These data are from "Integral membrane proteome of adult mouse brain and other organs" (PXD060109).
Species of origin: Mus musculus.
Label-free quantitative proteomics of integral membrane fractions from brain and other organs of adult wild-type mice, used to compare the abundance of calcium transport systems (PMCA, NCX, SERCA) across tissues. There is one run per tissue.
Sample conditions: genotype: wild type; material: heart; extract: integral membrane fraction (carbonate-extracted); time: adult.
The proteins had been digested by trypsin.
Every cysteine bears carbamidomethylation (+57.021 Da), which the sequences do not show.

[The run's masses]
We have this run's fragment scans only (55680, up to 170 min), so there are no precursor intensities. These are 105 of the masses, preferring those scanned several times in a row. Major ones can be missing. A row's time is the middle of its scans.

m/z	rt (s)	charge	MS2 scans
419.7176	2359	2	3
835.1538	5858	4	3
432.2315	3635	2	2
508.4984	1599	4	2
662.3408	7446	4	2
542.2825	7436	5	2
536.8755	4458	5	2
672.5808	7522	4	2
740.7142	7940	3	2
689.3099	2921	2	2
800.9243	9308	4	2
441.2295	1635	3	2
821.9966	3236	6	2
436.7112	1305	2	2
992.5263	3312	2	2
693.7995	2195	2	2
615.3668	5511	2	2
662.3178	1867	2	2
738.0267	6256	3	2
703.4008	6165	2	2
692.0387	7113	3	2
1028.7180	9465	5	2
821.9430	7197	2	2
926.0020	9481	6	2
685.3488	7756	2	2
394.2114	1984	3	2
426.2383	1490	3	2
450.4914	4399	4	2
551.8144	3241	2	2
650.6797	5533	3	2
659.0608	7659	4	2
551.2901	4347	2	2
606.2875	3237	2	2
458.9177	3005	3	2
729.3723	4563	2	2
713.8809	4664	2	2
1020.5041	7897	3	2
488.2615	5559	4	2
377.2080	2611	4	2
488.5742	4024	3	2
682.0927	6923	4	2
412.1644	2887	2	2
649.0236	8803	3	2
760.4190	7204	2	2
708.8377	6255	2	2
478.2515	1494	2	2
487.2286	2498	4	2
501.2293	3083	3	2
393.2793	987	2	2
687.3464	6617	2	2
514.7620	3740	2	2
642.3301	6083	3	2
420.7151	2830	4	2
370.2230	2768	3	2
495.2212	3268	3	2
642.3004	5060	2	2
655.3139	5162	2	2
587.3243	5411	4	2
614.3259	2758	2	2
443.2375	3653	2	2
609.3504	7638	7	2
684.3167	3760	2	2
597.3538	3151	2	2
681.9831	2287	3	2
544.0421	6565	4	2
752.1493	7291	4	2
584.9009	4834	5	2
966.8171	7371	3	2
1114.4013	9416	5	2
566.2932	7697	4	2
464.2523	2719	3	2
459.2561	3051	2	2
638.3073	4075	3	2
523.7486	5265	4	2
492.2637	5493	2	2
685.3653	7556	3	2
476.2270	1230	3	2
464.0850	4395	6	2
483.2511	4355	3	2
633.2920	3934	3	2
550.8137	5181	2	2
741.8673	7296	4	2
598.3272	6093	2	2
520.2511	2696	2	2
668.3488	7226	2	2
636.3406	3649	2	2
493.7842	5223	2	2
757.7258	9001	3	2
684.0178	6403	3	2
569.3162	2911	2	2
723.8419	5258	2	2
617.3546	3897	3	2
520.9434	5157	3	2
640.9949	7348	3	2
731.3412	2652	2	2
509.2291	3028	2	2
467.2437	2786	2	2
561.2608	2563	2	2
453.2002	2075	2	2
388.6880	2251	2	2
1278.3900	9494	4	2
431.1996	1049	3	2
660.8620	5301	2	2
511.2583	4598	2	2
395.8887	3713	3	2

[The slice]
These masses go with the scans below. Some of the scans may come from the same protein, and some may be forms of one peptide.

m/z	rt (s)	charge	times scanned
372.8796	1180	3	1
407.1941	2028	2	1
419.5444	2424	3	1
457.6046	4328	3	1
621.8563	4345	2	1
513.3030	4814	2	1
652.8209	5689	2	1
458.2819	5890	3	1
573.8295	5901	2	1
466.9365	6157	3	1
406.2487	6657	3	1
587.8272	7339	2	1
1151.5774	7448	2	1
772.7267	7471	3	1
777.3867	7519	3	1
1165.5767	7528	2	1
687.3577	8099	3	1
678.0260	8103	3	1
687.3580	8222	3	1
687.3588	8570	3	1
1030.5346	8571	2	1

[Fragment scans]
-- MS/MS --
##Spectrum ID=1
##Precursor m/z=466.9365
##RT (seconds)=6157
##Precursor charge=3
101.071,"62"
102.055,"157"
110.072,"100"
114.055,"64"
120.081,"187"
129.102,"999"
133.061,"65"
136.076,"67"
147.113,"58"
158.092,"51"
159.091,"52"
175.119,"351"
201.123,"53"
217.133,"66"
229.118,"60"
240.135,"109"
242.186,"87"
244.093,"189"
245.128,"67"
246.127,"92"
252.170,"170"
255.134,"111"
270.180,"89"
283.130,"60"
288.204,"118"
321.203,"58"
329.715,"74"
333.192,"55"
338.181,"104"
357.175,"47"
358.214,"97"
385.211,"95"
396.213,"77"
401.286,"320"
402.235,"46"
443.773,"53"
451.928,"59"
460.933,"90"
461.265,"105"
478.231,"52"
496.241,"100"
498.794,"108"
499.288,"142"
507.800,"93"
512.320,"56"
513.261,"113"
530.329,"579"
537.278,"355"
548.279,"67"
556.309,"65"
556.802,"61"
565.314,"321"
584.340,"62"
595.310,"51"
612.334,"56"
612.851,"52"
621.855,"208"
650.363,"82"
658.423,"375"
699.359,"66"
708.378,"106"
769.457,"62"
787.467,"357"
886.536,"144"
Fragment ions:
* 175.119 = y1
* 288.204 = y2
* 401.286 = y3
* 530.329 = y4
* 658.423 = y5
* 329.715 = y5 2+
* 787.467 = y6
* 886.536 = y7
* 443.773 = y7 2+
* 507.800 = y8 2+
* 565.314 = y9 2+
* 621.855 = y10 2+
* 270.180 = b2
* 385.211 = b3
* 513.261 = b4
* 612.334 = b5
* 556.309 = b9 2+
* 612.851 = b10 2+
* 158.092 = y1-NH3
* 512.320 = y4-H2O
* 321.203 = y5-NH3 2+
* 769.457 = y6-H2O
* 498.794 = y8-H2O 2+
* 499.288 = y8-NH3 2+
* 556.802 = y9-NH3 2+
* 252.170 = b2-H2O
* 496.241 = b4-NH3
* 595.310 = b5-NH3
* 129.102 = a1
* 242.186 = a2
* 584.340 = a5
* 460.933 = parent-H2O 3+
* 461.265 = parent-NH3 3+
* 201.123 = internal LD-CO
* 229.118 = internal LD
* 244.093 = internal DQ
* 357.175 = internal LDQ
* 101.071 = immonium Q
* 102.055 = immonium E
Shortlist:
1. (fo)-KLDQVEKELLR, 0.85
2. something else, 0.15

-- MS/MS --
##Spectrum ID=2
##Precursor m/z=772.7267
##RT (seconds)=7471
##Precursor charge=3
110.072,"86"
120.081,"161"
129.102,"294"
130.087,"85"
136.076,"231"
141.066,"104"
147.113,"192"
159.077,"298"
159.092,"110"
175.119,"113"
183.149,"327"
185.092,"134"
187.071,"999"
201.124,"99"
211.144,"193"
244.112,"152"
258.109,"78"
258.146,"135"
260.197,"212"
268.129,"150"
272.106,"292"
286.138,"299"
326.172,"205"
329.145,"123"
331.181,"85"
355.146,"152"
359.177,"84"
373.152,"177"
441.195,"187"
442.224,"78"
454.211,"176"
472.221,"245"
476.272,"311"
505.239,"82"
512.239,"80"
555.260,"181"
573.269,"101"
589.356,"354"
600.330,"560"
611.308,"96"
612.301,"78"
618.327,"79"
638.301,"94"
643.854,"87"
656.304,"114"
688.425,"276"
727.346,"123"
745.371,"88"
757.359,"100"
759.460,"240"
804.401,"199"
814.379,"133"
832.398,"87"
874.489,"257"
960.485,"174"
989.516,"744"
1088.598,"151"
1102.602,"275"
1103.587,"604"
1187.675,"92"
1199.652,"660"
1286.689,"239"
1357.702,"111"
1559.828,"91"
Fragment ions: none made
Shortlist: no reliable match

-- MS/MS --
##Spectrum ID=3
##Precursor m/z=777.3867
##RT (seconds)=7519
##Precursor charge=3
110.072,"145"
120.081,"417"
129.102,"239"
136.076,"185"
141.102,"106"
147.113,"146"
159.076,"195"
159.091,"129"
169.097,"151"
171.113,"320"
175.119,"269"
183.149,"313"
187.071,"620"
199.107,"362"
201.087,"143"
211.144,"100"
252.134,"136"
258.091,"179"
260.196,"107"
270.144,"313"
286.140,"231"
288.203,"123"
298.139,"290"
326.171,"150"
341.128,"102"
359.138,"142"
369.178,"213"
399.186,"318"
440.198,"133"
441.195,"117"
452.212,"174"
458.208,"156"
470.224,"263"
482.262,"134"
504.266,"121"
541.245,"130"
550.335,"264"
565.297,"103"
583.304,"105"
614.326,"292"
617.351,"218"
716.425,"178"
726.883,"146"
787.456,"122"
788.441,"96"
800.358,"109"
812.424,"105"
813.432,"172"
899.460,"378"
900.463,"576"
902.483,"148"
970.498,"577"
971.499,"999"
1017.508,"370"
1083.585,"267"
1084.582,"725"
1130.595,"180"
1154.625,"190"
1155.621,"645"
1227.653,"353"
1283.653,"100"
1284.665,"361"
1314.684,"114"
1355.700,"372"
Fragment ions:
* 147.113 = y1
* 260.196 = y2
* 504.266 = y4
* 617.351 = y5
* 716.425 = y6
* 787.456 = y7
* 902.483 = y8
* 1017.508 = y9
* 1130.595 = y10
* 1227.653 = y11
* 614.326 = y11 2+
* 1314.684 = y12
* 187.071 = b2
* 286.140 = b3
* 129.102 = y1-H2O
* 159.076 = a2
* 326.171 = internal EVP
* 341.128 = internal PCT-H2O
* 359.138 = internal PCT
* 441.195 = internal PLDD
* 458.208 = internal VPCT
Shortlist:
1. GEVPCTVTTASPLDDAVLS(fo)ELK, 0.85
2. something else, 0.15

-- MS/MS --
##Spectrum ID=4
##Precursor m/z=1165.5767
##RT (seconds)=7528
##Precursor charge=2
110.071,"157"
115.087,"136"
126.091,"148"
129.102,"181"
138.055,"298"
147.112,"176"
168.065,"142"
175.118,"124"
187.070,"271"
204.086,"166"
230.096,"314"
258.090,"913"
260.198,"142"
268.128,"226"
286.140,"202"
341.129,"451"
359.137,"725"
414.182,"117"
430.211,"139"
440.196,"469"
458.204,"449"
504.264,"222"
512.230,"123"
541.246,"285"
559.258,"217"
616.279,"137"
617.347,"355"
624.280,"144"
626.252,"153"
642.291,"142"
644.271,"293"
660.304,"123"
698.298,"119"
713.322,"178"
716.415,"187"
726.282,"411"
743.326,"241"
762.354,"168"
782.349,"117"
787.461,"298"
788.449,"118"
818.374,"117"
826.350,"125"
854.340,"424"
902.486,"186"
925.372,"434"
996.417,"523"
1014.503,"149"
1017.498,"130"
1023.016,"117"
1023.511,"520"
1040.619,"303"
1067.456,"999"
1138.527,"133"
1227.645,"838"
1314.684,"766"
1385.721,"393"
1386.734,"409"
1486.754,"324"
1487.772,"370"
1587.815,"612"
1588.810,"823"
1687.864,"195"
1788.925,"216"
Same neutral mass as scan 3, at another charge and at about the same time. The peaks in common include scan 3's y4, y5, y6, y7, y8, y9, y11 and y12.
Fragment ions:
* 147.112 = y1
* 260.198 = y2
* 504.264 = y4
* 617.347 = y5
* 716.415 = y6
* 787.461 = y7
* 902.486 = y8
* 1017.498 = y9
* 1227.645 = y11
* 1314.684 = y12
* 1385.721 = y13
* 1486.754 = y14
* 1587.815 = y15
* 1023.016 = y19 2+
* 187.070 = b2
* 286.140 = b3
* 644.271 = b6
* 743.326 = b7
* 129.102 = y1-H2O
* 1014.503 = y19-NH3 2+
* 268.128 = b3-H2O
* 626.252 = b6-H2O
* 616.279 = a6
* 341.129 = internal PCT-H2O
* 359.137 = internal PCT
* 458.204 = internal VPCT
* 559.258 = internal PCTVT
* 660.304 = internal PCTVTT
* 1386.734 = y13 iso1
* 1588.810 = y15 iso1
Shortlist:
1. GEVPCTVTTASPLDDAVLS(fo)ELK, 0.90

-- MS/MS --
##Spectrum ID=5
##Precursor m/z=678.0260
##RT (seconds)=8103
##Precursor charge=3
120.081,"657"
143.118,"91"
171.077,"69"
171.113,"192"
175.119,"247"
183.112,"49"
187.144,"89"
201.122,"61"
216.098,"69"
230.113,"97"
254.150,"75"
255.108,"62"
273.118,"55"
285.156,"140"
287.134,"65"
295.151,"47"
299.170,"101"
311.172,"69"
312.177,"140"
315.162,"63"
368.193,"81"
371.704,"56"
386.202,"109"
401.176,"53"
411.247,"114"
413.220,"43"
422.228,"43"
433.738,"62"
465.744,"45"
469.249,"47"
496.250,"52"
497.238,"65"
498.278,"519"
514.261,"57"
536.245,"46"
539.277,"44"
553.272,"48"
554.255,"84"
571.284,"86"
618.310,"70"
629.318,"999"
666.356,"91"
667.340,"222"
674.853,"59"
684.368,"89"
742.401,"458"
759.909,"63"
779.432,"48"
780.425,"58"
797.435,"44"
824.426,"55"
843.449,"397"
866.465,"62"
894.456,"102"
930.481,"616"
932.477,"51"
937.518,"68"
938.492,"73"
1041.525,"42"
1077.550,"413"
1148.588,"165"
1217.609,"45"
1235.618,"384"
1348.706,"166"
Fragment ions:
* 175.119 = y1
* 312.177 = y2
* 411.247 = y3
* 498.278 = y4
* 629.318 = y5
* 315.162 = y5 2+
* 742.401 = y6
* 371.704 = y6 2+
* 843.449 = y7
* 422.228 = y7 2+
* 930.481 = y8
* 465.744 = y8 2+
* 1077.550 = y9
* 539.277 = y9 2+
* 1148.588 = y10
* 1235.618 = y11
* 618.310 = y11 2+
* 1348.706 = y12
* 674.853 = y12 2+
* 759.909 = y14 2+
* 171.113 = b2
* 285.156 = b3
* 386.202 = b4
* 514.261 = b5
* 571.284 = b6
* 684.368 = b7
* 295.151 = y2-NH3
* 413.220 = y7-H2O 2+
* 1217.609 = y11-H2O
* 368.193 = b4-H2O
* 496.250 = b5-H2O
* 497.238 = b5-NH3
* 553.272 = b6-H2O
* 554.255 = b6-NH3
* 666.356 = b7-H2O
* 667.340 = b7-NH3
* 779.432 = b8-H2O
* 780.425 = b8-NH3
* 866.465 = b9-H2O
* 937.518 = b10-H2O
* 938.492 = b10-NH3
* 143.118 = a2
* 183.112 = internal IS-H2O
* 201.122 = internal IS
* 216.098 = internal NT
* 230.113 = internal TQ
* 255.108 = internal GNT-H2O
* 273.118 = internal GNT
* 287.134 = internal TQG
* 299.170 = internal QGI
* 401.176 = internal GNTQ
* 120.081 = immonium F
Shortlist:
1. LGNTQGIISAFSTIMSVHR, 0.99

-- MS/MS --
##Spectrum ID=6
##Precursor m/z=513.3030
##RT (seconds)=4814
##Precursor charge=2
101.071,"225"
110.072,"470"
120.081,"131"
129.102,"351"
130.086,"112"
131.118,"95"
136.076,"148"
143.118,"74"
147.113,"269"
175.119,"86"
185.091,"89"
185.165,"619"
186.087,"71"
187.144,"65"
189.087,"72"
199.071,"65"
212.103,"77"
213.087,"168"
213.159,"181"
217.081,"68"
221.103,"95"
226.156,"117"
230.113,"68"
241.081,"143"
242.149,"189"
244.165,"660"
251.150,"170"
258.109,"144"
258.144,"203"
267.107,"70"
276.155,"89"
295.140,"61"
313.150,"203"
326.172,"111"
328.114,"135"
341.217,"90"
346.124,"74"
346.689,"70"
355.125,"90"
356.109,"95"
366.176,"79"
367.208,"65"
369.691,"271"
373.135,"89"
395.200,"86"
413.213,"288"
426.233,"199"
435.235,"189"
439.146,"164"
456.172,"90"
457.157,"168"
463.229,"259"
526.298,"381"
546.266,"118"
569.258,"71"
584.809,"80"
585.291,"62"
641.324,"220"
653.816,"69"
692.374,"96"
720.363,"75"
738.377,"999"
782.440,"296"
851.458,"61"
Fragment ions:
* 147.113 = y1
* 244.165 = y2
* 185.091 = b2
* 313.150 = b3
* 426.233 = b4
* 782.440 = b7
* 129.102 = y1-H2O
* 130.086 = y1-NH3
* 226.156 = y2-H2O
* 295.140 = b3-H2O
* 101.071 = immonium Q
Shortlist:
1. (fo)-VGQLLKDPK, 0.80
2. something else, 0.20

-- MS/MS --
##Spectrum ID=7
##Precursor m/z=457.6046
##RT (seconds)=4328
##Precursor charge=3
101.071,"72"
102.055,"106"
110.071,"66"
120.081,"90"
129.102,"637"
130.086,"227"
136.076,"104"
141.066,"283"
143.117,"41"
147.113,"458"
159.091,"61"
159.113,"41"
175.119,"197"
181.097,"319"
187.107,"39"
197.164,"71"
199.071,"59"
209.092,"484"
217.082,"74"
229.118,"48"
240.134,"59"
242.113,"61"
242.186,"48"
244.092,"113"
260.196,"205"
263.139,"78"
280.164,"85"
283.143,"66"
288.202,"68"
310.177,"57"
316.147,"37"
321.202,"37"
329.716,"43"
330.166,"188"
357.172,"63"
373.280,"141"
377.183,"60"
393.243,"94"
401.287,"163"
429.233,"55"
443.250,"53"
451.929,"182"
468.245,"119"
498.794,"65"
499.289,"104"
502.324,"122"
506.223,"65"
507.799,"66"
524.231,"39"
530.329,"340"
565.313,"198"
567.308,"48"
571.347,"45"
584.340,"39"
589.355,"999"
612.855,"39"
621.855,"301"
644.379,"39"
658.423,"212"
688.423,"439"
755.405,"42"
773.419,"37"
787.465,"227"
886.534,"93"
Compared with scan 1, this peptide measures about 28.00 Da lighter. The peaks in common include scan 1's y4, y5, y5 2+, y6, y7, y8 2+, y9 2+ and y10 2+. Shifted by that mass: scan 1's b2 to 242.186, b5 to 584.340.
Fragment ions:
* 175.119 = y1
* 288.202 = y2
* 401.287 = y3
* 530.329 = y4
* 658.423 = y5
* 329.716 = y5 2+
* 787.465 = y6
* 886.534 = y7
* 507.799 = y8 2+
* 565.313 = y9 2+
* 621.855 = y10 2+
* 242.186 = b2
* 584.340 = b5
* 321.202 = y5-NH3 2+
* 498.794 = y8-H2O 2+
* 499.289 = y8-NH3 2+
* 612.855 = y10-H2O 2+
* 468.245 = b4-NH3
* 567.308 = b5-NH3
* 451.929 = parent-NH3 3+
* 101.071 = immonium Q
* 102.055 = immonium E
Shortlist:
1. KLDQVEKELLR, 0.99

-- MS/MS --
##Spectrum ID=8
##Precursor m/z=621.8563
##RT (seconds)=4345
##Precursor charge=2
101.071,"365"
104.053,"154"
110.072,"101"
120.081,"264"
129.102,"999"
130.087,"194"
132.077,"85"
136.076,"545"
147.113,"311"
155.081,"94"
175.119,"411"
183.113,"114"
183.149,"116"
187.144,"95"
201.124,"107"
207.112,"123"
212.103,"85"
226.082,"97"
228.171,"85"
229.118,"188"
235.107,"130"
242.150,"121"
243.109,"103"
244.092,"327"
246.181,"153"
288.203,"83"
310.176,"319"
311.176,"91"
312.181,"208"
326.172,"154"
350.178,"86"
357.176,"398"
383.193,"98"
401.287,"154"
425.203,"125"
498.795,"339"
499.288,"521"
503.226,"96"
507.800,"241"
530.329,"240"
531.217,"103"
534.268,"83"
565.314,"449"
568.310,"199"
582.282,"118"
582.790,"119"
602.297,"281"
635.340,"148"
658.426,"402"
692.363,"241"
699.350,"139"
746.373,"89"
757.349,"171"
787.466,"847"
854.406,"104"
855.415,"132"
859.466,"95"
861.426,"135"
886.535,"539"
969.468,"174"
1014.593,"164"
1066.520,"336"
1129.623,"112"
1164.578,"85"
Compared with scan 7, the neutral mass is about 128.09 Da lighter. Recurring here: that scan's y2, y3, y4, y5, y6, y7, y8 2+ and y9 2+.
Fragment ions:
* 175.119 = y1
* 288.203 = y2
* 401.287 = y3
* 530.329 = y4
* 658.426 = y5
* 787.466 = y6
* 886.535 = y7
* 1014.593 = y8
* 507.800 = y8 2+
* 1129.623 = y9
* 565.314 = y9 2+
* 229.118 = b2
* 357.176 = b3
* 498.795 = y8-H2O 2+
* 499.288 = y8-NH3 2+
* 201.124 = a2
* 101.071 = immonium Q
Shortlist:
1. LDQVEKELLR, 0.99
Further peaks fit a co-eluting peptide: VKQDMPPPGGYGPIDYK, charge 3, m/z 621.31; its peaks: y1 147.113, b2 228.171, y2 310.176, y3 425.203, b5 602.297, y5 635.340, y6 692.363, b6 699.350, y9 969.468, y10 1066.520

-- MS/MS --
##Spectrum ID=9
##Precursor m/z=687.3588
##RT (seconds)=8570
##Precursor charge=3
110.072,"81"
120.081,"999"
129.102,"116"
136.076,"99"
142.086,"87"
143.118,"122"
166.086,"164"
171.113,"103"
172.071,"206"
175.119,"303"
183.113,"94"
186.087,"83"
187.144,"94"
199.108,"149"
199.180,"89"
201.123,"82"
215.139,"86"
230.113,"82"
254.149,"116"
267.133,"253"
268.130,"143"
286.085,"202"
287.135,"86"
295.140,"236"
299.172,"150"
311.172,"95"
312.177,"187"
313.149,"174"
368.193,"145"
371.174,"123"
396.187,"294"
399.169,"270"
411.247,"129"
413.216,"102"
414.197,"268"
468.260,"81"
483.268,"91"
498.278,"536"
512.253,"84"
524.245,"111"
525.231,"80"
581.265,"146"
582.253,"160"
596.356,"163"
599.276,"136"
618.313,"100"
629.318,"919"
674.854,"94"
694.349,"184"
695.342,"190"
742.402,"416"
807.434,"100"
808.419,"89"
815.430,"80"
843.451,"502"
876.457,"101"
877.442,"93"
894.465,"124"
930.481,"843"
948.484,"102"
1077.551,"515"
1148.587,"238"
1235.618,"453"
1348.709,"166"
Fragment ions:
* 175.119 = y1
* 312.177 = y2
* 411.247 = y3
* 498.278 = y4
* 629.318 = y5
* 742.402 = y6
* 843.451 = y7
* 930.481 = y8
* 1077.551 = y9
* 1148.587 = y10
* 1235.618 = y11
* 618.313 = y11 2+
* 1348.709 = y12
* 674.854 = y12 2+
* 142.086 = b1
* 199.108 = b2
* 313.149 = b3
* 414.197 = b4
* 599.276 = b6
* 815.430 = y15-NH3 2+
* 295.140 = b3-H2O
* 396.187 = b4-H2O
* 524.245 = b5-H2O
* 525.231 = b5-NH3
* 581.265 = b6-H2O
* 582.253 = b6-NH3
* 694.349 = b7-H2O
* 695.342 = b7-NH3
* 807.434 = b8-H2O
* 808.419 = b8-NH3
* 894.465 = b9-H2O
* 171.113 = a2
* 172.071 = internal GN
* 183.113 = internal IS-H2O
* 186.087 = internal QG
* 187.144 = internal TI-CO
* 201.123 = internal IS
* 215.139 = internal TI
* 230.113 = internal TQ
* 287.135 = internal TQG
* 299.172 = internal QGI
* 110.072 = immonium H
* 120.081 = immonium F
Shortlist:
1. (fo)-LGNTQGIISAFSTIMSVHR, 0.50
2. LGNT(fo)QGIISAFSTIMSVHR, 0.15
3. something else, 0.35
These differ only in where the modification sits.

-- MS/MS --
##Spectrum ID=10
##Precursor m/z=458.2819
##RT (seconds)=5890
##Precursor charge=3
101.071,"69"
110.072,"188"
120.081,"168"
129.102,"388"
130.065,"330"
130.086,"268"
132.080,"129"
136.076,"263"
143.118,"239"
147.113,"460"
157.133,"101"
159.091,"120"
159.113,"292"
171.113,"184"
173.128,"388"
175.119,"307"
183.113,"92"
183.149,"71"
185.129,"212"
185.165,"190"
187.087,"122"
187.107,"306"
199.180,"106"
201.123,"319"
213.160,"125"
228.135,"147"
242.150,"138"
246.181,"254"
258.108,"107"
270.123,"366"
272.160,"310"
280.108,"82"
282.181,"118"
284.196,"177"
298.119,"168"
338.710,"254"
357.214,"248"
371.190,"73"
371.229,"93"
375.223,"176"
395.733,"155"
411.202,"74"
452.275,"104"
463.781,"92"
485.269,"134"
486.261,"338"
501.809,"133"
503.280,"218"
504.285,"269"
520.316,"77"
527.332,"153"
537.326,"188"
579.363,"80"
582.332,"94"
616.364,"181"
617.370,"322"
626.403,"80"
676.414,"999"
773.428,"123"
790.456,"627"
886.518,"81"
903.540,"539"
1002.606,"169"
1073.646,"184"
Fragment ions:
* 175.119 = y1
* 579.363 = y4
* 676.414 = y5
* 338.710 = y5 2+
* 790.456 = y6
* 395.733 = y6 2+
* 903.540 = y7
* 452.275 = y7 2+
* 1002.606 = y8
* 501.809 = y8 2+
* 1073.646 = y9
* 537.326 = y9 2+
* 187.107 = b2
* 371.229 = b4
* 773.428 = y6-NH3
* 886.518 = y7-NH3
* 282.181 = b3-H2O
* 159.113 = a2
* 272.160 = internal SLA
* 284.196 = internal LAV
* 136.076 = immonium Y
Shortlist:
1. VSLAVLNPYIKR, 0.99

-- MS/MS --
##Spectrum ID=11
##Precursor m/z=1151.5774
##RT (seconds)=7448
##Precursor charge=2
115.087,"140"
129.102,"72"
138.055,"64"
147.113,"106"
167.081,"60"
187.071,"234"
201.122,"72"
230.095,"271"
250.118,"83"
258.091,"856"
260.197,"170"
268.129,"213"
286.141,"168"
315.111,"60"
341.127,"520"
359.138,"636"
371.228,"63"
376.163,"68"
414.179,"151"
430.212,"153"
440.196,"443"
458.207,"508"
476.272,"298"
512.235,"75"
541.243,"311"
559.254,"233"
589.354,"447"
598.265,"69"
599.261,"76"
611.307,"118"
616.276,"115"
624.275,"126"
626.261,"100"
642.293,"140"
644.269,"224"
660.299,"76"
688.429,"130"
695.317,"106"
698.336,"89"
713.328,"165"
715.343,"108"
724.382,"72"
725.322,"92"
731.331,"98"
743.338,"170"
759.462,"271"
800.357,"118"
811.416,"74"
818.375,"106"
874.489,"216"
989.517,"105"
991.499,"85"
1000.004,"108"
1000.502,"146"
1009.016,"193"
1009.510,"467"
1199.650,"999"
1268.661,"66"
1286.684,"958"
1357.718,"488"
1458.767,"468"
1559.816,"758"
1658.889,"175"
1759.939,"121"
Compared with scan 3, the neutral mass is about 28.00 Da lighter. Recurring here: that scan's b2, b3, y1 and y2. Moved by the same mass: that scan's y4 to 476.272, y5 to 589.354, y6 to 688.429, y7 to 759.462, y8 to 874.489.
Fragment ions:
* 147.113 = y1
* 260.197 = y2
* 476.272 = y4
* 589.354 = y5
* 688.429 = y6
* 759.462 = y7
* 874.489 = y8
* 989.517 = y9
* 1199.650 = y11
* 1286.684 = y12
* 1357.718 = y13
* 1458.767 = y14
* 1559.816 = y15
* 1658.889 = y16
* 1759.939 = y17
* 1009.016 = y19 2+
* 187.071 = b2
* 286.141 = b3
* 644.269 = b6
* 743.338 = b7
* 129.102 = y1-H2O
* 371.228 = y3-H2O
* 1268.661 = y12-H2O
* 1000.004 = y19-H2O 2+
* 1000.502 = y19-NH3 2+
* 268.129 = b3-H2O
* 626.261 = b6-H2O
* 725.322 = b7-H2O
* 616.276 = a6
* 715.343 = a7
* 201.122 = internal TV
* 230.095 = internal PC-CO
* 258.091 = internal PC
* 341.127 = internal PCT-H2O
* 359.138 = internal PCT
* 458.207 = internal VPCT
* 512.235 = internal PLDDA
* 559.254 = internal PCTVT
* 611.307 = internal PLDDAV
* 660.299 = internal PCTVTT
Shortlist:
1. GEVPCTVTTASPLDDAVLSELK, 0.99

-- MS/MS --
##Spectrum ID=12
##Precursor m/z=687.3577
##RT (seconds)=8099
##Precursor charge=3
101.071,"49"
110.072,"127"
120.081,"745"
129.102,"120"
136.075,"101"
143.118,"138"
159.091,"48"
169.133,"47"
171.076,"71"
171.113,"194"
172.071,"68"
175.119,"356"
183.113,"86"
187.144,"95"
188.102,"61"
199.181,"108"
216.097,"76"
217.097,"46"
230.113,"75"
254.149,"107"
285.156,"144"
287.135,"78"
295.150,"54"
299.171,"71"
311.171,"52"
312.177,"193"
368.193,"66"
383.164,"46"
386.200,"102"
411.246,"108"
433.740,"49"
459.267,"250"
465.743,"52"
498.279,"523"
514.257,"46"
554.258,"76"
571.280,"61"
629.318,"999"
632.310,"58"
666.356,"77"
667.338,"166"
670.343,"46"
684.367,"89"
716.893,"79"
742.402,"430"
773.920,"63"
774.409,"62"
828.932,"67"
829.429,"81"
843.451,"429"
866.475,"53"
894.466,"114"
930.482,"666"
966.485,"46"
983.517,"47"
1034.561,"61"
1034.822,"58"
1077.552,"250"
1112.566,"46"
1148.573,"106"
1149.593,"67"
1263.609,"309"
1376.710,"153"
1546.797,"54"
Compared with scan 5, this peptide measures about 28.00 Da heavier. The peaks in common include that scan's y4, y5, y6, y7, y8, y8 2+, y9 and y10. Moved by the same mass, divided by the ion's charge: that scan's y11 to 1263.609, y11 2+ to 632.310, y12 to 1376.710.
Fragment ions:
* 175.119 = y1
* 312.177 = y2
* 411.246 = y3
* 498.279 = y4
* 629.318 = y5
* 742.402 = y6
* 843.451 = y7
* 930.482 = y8
* 465.743 = y8 2+
* 1077.552 = y9
* 1148.573 = y10
* 1263.609 = y11
* 632.310 = y11 2+
* 1376.710 = y12
* 1546.797 = y14
* 171.113 = b2
* 285.156 = b3
* 386.200 = b4
* 514.257 = b5
* 571.280 = b6
* 684.367 = b7
* 983.517 = b10
* 295.150 = y2-NH3
* 828.932 = y15-H2O 2+
* 829.429 = y15-NH3 2+
* 368.193 = b4-H2O
* 554.258 = b6-NH3
* 666.356 = b7-H2O
* 667.338 = b7-NH3
* 894.466 = b9-H2O
* 966.485 = b10-NH3
* 1112.566 = b11-H2O
* 143.118 = a2
* 172.071 = internal GN
* 188.102 = internal NT-CO
* 216.097 = internal NT
* 230.113 = internal TQ
* 287.135 = internal TQG
* 299.171 = internal QGI
* 101.071 = immonium Q
* 110.072 = immonium H
* 120.081 = immonium F
Shortlist:
1. LGNTQGIIS(fo)AFSTIMSVHR, 0.90

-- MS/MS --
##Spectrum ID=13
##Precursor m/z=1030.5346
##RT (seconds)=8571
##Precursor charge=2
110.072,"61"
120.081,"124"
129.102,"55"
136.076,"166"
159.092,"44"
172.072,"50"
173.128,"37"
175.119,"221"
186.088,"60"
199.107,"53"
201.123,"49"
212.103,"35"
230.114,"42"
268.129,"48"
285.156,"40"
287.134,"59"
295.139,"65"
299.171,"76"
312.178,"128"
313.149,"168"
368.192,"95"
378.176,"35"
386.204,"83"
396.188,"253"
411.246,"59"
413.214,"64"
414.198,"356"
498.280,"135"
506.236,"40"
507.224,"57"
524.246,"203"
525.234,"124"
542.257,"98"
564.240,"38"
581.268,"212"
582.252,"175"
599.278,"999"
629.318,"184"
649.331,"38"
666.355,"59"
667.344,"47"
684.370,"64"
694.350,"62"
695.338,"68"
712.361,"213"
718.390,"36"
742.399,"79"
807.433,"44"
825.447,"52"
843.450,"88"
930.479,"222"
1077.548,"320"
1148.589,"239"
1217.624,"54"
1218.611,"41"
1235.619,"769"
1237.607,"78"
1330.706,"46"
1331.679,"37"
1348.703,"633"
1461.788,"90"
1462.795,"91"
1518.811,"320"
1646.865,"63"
Same neutral mass as scan 12, in a different charge state, but 8 min later. A modification may sit on another residue here, which would move the fragments between the two sites. Recurring here: scan 12's y3, y4, y5, y6, y7, y8, y9 and y10.
Fragment ions:
* 175.119 = y1
* 312.178 = y2
* 411.246 = y3
* 498.280 = y4
* 629.318 = y5
* 742.399 = y6
* 843.450 = y7
* 930.479 = y8
* 1077.548 = y9
* 1148.589 = y10
* 1235.619 = y11
* 1348.703 = y12
* 1461.788 = y13
* 1518.811 = y14
* 1646.865 = y15
* 199.107 = b2
* 313.149 = b3
* 414.198 = b4
* 542.257 = b5
* 599.278 = b6
* 712.361 = b7
* 825.447 = b8
* 1217.624 = b12
* 1331.679 = y12-NH3
* 295.139 = b3-H2O
* 396.188 = b4-H2O
* 524.246 = b5-H2O
* 525.234 = b5-NH3
* 581.268 = b6-H2O
* 582.252 = b6-NH3
* 694.350 = b7-H2O
* 695.338 = b7-NH3
* 807.433 = b8-H2O
* 285.156 = a3
* 386.204 = a4
* 684.370 = a7
* 172.072 = internal GN
* 173.128 = internal IS-CO
* 186.088 = internal QG
* 201.123 = internal IS
* 212.103 = internal TQ-H2O
* 230.114 = internal TQ
* 287.134 = internal TQG
* 299.171 = internal QGI
* 110.072 = immonium H
* 120.081 = immonium F
* 1462.795 = y13 iso1
Shortlist:
1. (fo)-LGNTQGIISAFSTIMSVHR, 0.55
2. LGNT(fo)QGIISAFSTIMSVHR, 0.10
3. something else, 0.35
These differ only in where the modification sits.

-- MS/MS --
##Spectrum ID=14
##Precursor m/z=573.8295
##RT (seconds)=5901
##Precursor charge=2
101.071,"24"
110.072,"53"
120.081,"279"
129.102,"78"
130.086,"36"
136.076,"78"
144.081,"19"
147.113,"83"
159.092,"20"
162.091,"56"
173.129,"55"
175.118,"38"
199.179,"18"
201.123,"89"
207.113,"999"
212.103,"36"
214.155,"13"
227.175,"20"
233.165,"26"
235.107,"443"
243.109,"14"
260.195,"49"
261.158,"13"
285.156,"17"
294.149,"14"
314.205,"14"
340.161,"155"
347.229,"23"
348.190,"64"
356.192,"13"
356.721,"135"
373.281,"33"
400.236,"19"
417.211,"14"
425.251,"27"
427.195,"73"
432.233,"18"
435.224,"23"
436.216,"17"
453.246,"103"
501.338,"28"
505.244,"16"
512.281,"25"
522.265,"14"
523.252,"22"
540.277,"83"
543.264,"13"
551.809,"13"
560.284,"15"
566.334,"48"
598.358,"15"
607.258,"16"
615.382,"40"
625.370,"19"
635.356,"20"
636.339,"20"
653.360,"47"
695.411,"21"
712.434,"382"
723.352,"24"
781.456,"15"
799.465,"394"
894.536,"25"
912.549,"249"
Fragment ions:
* 147.113 = y1
* 260.195 = y2
* 373.281 = y3
* 501.338 = y4
* 615.382 = y5
* 712.434 = y6
* 356.721 = y6 2+
* 799.465 = y7
* 400.236 = y7 2+
* 912.549 = y8
* 235.107 = b2
* 348.190 = b3
* 435.224 = b4
* 129.102 = y1-H2O
* 130.086 = y1-NH3
* 598.358 = y5-NH3
* 695.411 = y6-NH3
* 781.456 = y7-H2O
* 894.536 = y8-H2O
* 417.211 = b4-H2O
* 207.113 = a2
* 173.129 = internal LS-CO
* 199.179 = internal IL-CO
* 201.123 = internal LS
* 212.103 = internal PN
* 227.175 = internal IL
* 233.165 = internal FL-CO
* 243.109 = internal NQ
* 261.158 = internal FL
* 340.161 = internal PNQ
* 356.192 = internal NQI
* 427.195 = internal SPNQ
* 453.246 = internal PNQI
* 101.071 = immonium Q
* 120.081 = immonium F
Shortlist:
1. SFLSPNQILK, 0.99

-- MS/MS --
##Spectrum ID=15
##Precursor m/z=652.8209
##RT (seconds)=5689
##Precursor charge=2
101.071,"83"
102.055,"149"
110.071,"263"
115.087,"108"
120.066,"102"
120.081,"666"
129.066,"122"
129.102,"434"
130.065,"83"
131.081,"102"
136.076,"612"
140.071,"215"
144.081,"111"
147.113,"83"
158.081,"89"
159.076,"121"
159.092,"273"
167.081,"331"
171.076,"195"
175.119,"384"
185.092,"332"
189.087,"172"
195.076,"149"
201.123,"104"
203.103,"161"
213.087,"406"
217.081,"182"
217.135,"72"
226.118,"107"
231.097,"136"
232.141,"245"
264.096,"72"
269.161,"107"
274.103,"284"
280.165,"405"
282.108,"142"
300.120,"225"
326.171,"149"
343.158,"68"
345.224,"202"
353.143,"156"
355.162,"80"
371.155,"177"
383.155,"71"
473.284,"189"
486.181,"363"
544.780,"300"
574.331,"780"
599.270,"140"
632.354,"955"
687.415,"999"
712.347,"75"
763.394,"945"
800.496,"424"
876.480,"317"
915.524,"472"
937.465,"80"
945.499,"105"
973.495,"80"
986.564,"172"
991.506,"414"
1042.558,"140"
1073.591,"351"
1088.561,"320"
Fragment ions:
* 175.119 = y1
* 632.354 = y6
* 763.394 = y7
* 876.480 = y8
* 991.506 = y9
* 1088.561 = y10
* 544.780 = y10 2+
* 217.081 = b2
* 973.495 = y9-H2O
* 189.087 = a2
* 326.171 = internal PS(fo)I
Shortlist:
1. TDPS(fo)IMGGMIVR, 0.90

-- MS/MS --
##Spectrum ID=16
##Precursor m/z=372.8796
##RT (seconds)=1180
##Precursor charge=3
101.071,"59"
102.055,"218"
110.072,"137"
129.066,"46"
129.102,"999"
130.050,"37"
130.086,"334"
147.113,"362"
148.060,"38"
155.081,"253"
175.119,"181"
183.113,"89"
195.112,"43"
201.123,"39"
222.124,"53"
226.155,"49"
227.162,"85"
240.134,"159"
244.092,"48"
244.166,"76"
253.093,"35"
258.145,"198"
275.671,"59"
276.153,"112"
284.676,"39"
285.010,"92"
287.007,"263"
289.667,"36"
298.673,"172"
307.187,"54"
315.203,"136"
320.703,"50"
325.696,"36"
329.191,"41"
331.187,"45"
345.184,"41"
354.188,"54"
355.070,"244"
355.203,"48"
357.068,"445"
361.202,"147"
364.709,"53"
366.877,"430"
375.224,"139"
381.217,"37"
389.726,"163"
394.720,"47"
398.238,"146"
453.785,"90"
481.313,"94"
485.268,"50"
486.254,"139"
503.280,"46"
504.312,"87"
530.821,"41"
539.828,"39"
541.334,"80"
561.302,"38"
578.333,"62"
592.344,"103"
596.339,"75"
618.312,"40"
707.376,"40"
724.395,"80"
Fragment ions:
* 147.113 = y1
* 276.153 = y2
* 375.224 = y3
* 503.280 = y4
* 618.312 = y5
* 258.145 = b2
* 129.102 = y1-H2O
* 130.086 = y1-NH3
* 485.268 = y4-H2O
* 486.254 = y4-NH3
* 240.134 = b2-H2O
* 481.313 = b4-H2O
* 596.339 = b5-H2O
* 298.673 = b5-H2O 2+
* 724.395 = b6-H2O
* 102.055 = a1
* 366.877 = parent-H2O 3+
* 101.071 = immonium Q
Shortlist:
1. EKKLDQVEK, 0.99

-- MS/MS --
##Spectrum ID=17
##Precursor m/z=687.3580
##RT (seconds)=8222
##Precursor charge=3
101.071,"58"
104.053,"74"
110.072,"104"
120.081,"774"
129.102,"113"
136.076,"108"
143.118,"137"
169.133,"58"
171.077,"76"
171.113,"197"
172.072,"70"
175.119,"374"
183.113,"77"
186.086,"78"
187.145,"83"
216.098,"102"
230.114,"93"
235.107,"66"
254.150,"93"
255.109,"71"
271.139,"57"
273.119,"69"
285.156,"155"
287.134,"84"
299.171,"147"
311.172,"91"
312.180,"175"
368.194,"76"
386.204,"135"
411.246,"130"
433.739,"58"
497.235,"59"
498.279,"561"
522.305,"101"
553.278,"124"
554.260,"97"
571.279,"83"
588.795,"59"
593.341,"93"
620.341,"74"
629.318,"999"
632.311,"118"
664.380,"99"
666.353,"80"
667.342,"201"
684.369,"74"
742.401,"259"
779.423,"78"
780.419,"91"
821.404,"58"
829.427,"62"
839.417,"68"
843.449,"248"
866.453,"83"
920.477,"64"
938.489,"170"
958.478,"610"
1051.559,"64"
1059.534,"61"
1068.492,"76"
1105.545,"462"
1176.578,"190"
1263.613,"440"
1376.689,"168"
The same precursor as scan 12, but 2 min later. A modification may sit on another residue here, which would move the fragments between the two sites. Recurring here: that scan's y3, y4, y5, y6, y7, y11, y11 2+ and y12.
Fragment ions:
* 175.119 = y1
* 312.180 = y2
* 411.246 = y3
* 498.279 = y4
* 629.318 = y5
* 742.401 = y6
* 843.449 = y7
* 958.478 = y8
* 1105.545 = y9
* 553.278 = y9 2+
* 1176.578 = y10
* 588.795 = y10 2+
* 1263.613 = y11
* 632.311 = y11 2+
* 1376.689 = y12
* 171.113 = b2
* 285.156 = b3
* 386.204 = b4
* 571.279 = b6
* 684.369 = b7
* 829.427 = y15-NH3 2+
* 368.194 = b4-H2O
* 497.235 = b5-NH3
* 554.260 = b6-NH3
* 666.353 = b7-H2O
* 667.342 = b7-NH3
* 780.419 = b8-NH3
* 938.489 = b10-NH3
* 143.118 = a2
* 172.072 = internal GN
* 186.086 = internal QG
* 216.098 = internal NT
* 230.114 = internal TQ
* 255.109 = internal GNT-H2O
* 273.119 = internal GNT
* 287.134 = internal TQG
* 299.171 = internal QGI
* 101.071 = immonium Q
* 104.053 = immonium M
* 110.072 = immonium H
* 120.081 = immonium F
Shortlist:
1. LGNTQGIISAFS(fo)TIMSVHR, 0.90

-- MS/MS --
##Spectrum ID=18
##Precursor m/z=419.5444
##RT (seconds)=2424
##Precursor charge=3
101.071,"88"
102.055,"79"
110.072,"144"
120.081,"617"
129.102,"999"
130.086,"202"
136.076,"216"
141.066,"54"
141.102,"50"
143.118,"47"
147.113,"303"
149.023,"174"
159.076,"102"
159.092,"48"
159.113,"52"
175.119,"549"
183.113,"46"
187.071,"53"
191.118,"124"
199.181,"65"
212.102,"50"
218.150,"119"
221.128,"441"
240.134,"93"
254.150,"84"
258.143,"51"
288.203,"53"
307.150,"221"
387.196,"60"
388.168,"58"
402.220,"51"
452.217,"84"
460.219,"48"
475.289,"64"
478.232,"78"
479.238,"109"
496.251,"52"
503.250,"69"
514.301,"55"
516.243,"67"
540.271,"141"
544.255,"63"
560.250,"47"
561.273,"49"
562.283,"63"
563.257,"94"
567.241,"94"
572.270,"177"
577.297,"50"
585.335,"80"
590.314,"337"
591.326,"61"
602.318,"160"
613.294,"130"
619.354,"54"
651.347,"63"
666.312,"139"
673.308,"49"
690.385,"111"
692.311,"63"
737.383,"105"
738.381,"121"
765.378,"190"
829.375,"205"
Fragment ions:
* 147.113 = y1
* 218.150 = y2
* 452.217 = y4
* 567.241 = y5
* 666.312 = y6
* 829.375 = y7
* 479.238 = y8 2+
* 572.270 = y10 2+
* 690.385 = b6
* 129.102 = y1-H2O
* 130.086 = y1-NH3
* 503.250 = y5-CH4SO
* 602.318 = y6-CH4SO
* 765.378 = y7-CH4SO
* 540.271 = y10-CH4SO 2+
* 143.118 = a2
* 478.232 = internal GEKY
* 102.055 = immonium E
* 136.076 = immonium Y
Shortlist:
1. IGEKYVDM(ox)SAK, 0.99

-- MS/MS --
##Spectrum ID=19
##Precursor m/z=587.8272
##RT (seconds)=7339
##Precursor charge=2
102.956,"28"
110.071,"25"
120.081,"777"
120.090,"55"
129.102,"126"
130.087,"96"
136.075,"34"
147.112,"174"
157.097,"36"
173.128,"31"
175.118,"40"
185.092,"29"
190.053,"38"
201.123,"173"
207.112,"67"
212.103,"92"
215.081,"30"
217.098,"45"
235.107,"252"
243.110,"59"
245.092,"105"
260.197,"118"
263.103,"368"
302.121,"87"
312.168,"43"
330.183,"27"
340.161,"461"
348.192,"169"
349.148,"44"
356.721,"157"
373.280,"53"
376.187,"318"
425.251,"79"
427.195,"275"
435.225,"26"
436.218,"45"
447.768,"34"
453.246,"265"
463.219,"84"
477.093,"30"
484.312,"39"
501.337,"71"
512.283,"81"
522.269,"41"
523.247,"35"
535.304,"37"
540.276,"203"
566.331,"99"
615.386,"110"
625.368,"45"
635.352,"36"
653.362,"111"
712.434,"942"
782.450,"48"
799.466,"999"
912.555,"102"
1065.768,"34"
Relative to scan 14, this peptide measures about 28.00 Da heavier. Recurring here: scan 14's y2, y3, y4, y5, y6, y6 2+, y7 and y8. Moved by the same mass: scan 14's b2 to 263.103, b3 to 376.187, b4 to 463.219.
Fragment ions:
* 147.112 = y1
* 260.197 = y2
* 373.280 = y3
* 501.337 = y4
* 615.386 = y5
* 712.434 = y6
* 356.721 = y6 2+
* 799.466 = y7
* 912.555 = y8
* 263.103 = b2
* 376.187 = b3
* 463.219 = b4
* 129.102 = y1-H2O
* 130.087 = y1-NH3
* 484.312 = y4-NH3
* 245.092 = b2-H2O
* 235.107 = a2
* 348.192 = a3
* 435.225 = a4
* 157.097 = internal SP-CO
* 173.128 = internal LS-CO
* 185.092 = internal SP
* 201.123 = internal LS
* 212.103 = internal PN
* 243.110 = internal NQ
* 340.161 = internal PNQ
* 427.195 = internal SPNQ
* 453.246 = internal PNQI
* 566.331 = internal PNQIL
* 120.081 = immonium F
Shortlist:
1. (fo)-SFLSPNQILK, 0.70
2. S(fo)FLSPNQILK, 0.20
These differ only in where the modification sits.

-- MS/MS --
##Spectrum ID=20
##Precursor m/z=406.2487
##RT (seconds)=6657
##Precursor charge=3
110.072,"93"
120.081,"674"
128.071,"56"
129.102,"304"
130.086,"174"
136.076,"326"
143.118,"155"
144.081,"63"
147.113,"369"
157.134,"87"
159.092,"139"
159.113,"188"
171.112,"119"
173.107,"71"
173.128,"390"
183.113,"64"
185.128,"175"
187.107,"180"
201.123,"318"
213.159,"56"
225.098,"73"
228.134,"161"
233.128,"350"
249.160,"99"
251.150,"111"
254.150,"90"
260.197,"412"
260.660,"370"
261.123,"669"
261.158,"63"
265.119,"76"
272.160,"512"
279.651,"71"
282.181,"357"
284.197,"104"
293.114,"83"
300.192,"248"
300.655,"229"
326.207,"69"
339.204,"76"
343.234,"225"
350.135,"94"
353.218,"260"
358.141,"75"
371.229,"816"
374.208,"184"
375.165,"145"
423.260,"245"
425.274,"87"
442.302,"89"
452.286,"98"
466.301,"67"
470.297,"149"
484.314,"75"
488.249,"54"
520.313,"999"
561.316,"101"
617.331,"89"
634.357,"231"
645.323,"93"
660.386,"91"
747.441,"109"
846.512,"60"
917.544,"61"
Compared with scan 10, the neutral mass is about 156.10 Da lighter. Shared peaks include scan 10's b2 and b4. Shifted by that mass, divided by the ion's charge: that scan's y4 to 423.260 (y3 here), y5 to 520.313 (y4 here), y5 2+ to 260.660 (y4 2+ here), y6 to 634.357 (y5 here), y7 to 747.441 (y6 here).
Fragment ions:
* 147.113 = y1
* 260.197 = y2
* 423.260 = y3
* 520.313 = y4
* 260.660 = y4 2+
* 634.357 = y5
* 747.441 = y6
* 846.512 = y7
* 917.544 = y8
* 187.107 = b2
* 300.192 = b3
* 371.229 = b4
* 470.297 = b5
* 129.102 = y1-H2O
* 130.086 = y1-NH3
* 617.331 = y5-NH3
* 282.181 = b3-H2O
* 353.218 = b4-H2O
* 452.286 = b5-H2O
* 159.113 = a2
* 343.234 = a4
* 442.302 = a5
* 143.118 = internal AV-CO
* 157.134 = internal LA-CO
* 171.112 = internal AV
* 173.128 = internal SL-CO
* 183.113 = internal SL-H2O
* 185.128 = internal LA
* 201.123 = internal SL
* 213.159 = internal VL
* 228.134 = internal LN
* 233.128 = internal PY-CO
* 254.150 = internal SLA-H2O
* 261.123 = internal PY
* 272.160 = internal SLA
* 284.197 = internal LAV
* 374.208 = internal PYI
* 375.165 = internal NPY
* 488.249 = internal LNPY
* 136.076 = immonium Y
Shortlist:
1. VSLAVLNPYIK, 0.99

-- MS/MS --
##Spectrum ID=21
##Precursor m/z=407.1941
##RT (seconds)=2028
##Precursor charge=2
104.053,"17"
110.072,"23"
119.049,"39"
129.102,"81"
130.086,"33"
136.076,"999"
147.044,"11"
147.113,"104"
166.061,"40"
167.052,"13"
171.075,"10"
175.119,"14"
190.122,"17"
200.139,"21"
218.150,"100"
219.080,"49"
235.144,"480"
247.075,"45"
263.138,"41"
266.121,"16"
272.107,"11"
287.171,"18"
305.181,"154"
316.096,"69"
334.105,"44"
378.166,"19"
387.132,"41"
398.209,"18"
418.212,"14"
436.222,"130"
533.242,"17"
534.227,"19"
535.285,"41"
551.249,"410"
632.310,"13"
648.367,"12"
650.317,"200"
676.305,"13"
Fragment ions:
* 147.113 = y1
* 218.150 = y2
* 305.181 = y3
* 436.222 = y4
* 551.249 = y5
* 650.317 = y6
* 263.138 = b2
* 378.166 = b3
* 129.102 = y1-H2O
* 130.086 = y1-NH3
* 200.139 = y2-H2O
* 287.171 = y3-H2O
* 418.212 = y4-H2O
* 533.242 = y5-H2O
* 534.227 = y5-NH3
* 632.310 = y6-H2O
* 235.144 = a2
* 219.080 = internal MS
* 247.075 = internal DM
* 316.096 = internal DMS-H2O
* 334.105 = internal DMS
* 104.053 = immonium M
* 136.076 = immonium Y
Shortlist:
1. YVDMSAK, 0.99

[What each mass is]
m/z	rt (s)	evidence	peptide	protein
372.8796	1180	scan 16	EKKLDQVEK	Atp5po
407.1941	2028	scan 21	YVDMSAK	Atp5po
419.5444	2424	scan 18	IGEKYVDM(ox)SAK	Atp5po
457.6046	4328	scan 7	KLDQVEKELLR	Atp5po
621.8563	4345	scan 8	LDQVEKELLR	Atp5po
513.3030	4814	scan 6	(fo)-VGQLLKDPK (uncertain)	Atp5po, if the peptide is right
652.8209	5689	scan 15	TDPS(fo)IMGGMIVR	Atp5po
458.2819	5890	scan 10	VSLAVLNPYIKR	Atp5po
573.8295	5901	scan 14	SFLSPNQILK	Atp5po
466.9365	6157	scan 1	(fo)-KLDQVEKELLR	Atp5po
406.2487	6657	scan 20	VSLAVLNPYIK	Atp5po
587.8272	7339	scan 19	(fo)-SFLSPNQILK (site uncertain)	Atp5po
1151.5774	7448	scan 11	GEVPCTVTTASPLDDAVLSELK	Atp5po
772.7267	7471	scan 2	unlabelled	-
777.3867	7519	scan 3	GEVPCTVTTASPLDDAVLS(fo)ELK	Atp5po
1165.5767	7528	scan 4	GEVPCTVTTASPLDDAVLS(fo)ELK	Atp5po
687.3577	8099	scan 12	LGNTQGIIS(fo)AFSTIMSVHR	Atp5po
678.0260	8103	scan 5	LGNTQGIISAFSTIMSVHR	Atp5po
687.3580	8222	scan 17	LGNTQGIISAFS(fo)TIMSVHR	Atp5po
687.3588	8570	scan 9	(fo)-LGNTQGIISAFSTIMSVHR (only a guess)	Atp5po, if the peptide is right
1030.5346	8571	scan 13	(fo)-LGNTQGIISAFSTIMSVHR (uncertain)	Atp5po, if the peptide is right

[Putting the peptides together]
- Scans 1, 3, 4, 5, 7, 8, 10, 11, 12, 14, 15, 16, 17, 18, 19, 20 and 21: 11 peptides of ATP synthase peripheral stalk subunit OSCP, mitochondrial (Atp5po, Q9DB20). These scans cover residues 52-64, 74-85, 118-158, 163-172 and 177-199 of its 213 residues. Scans 6, 9 and 13 may belong here too.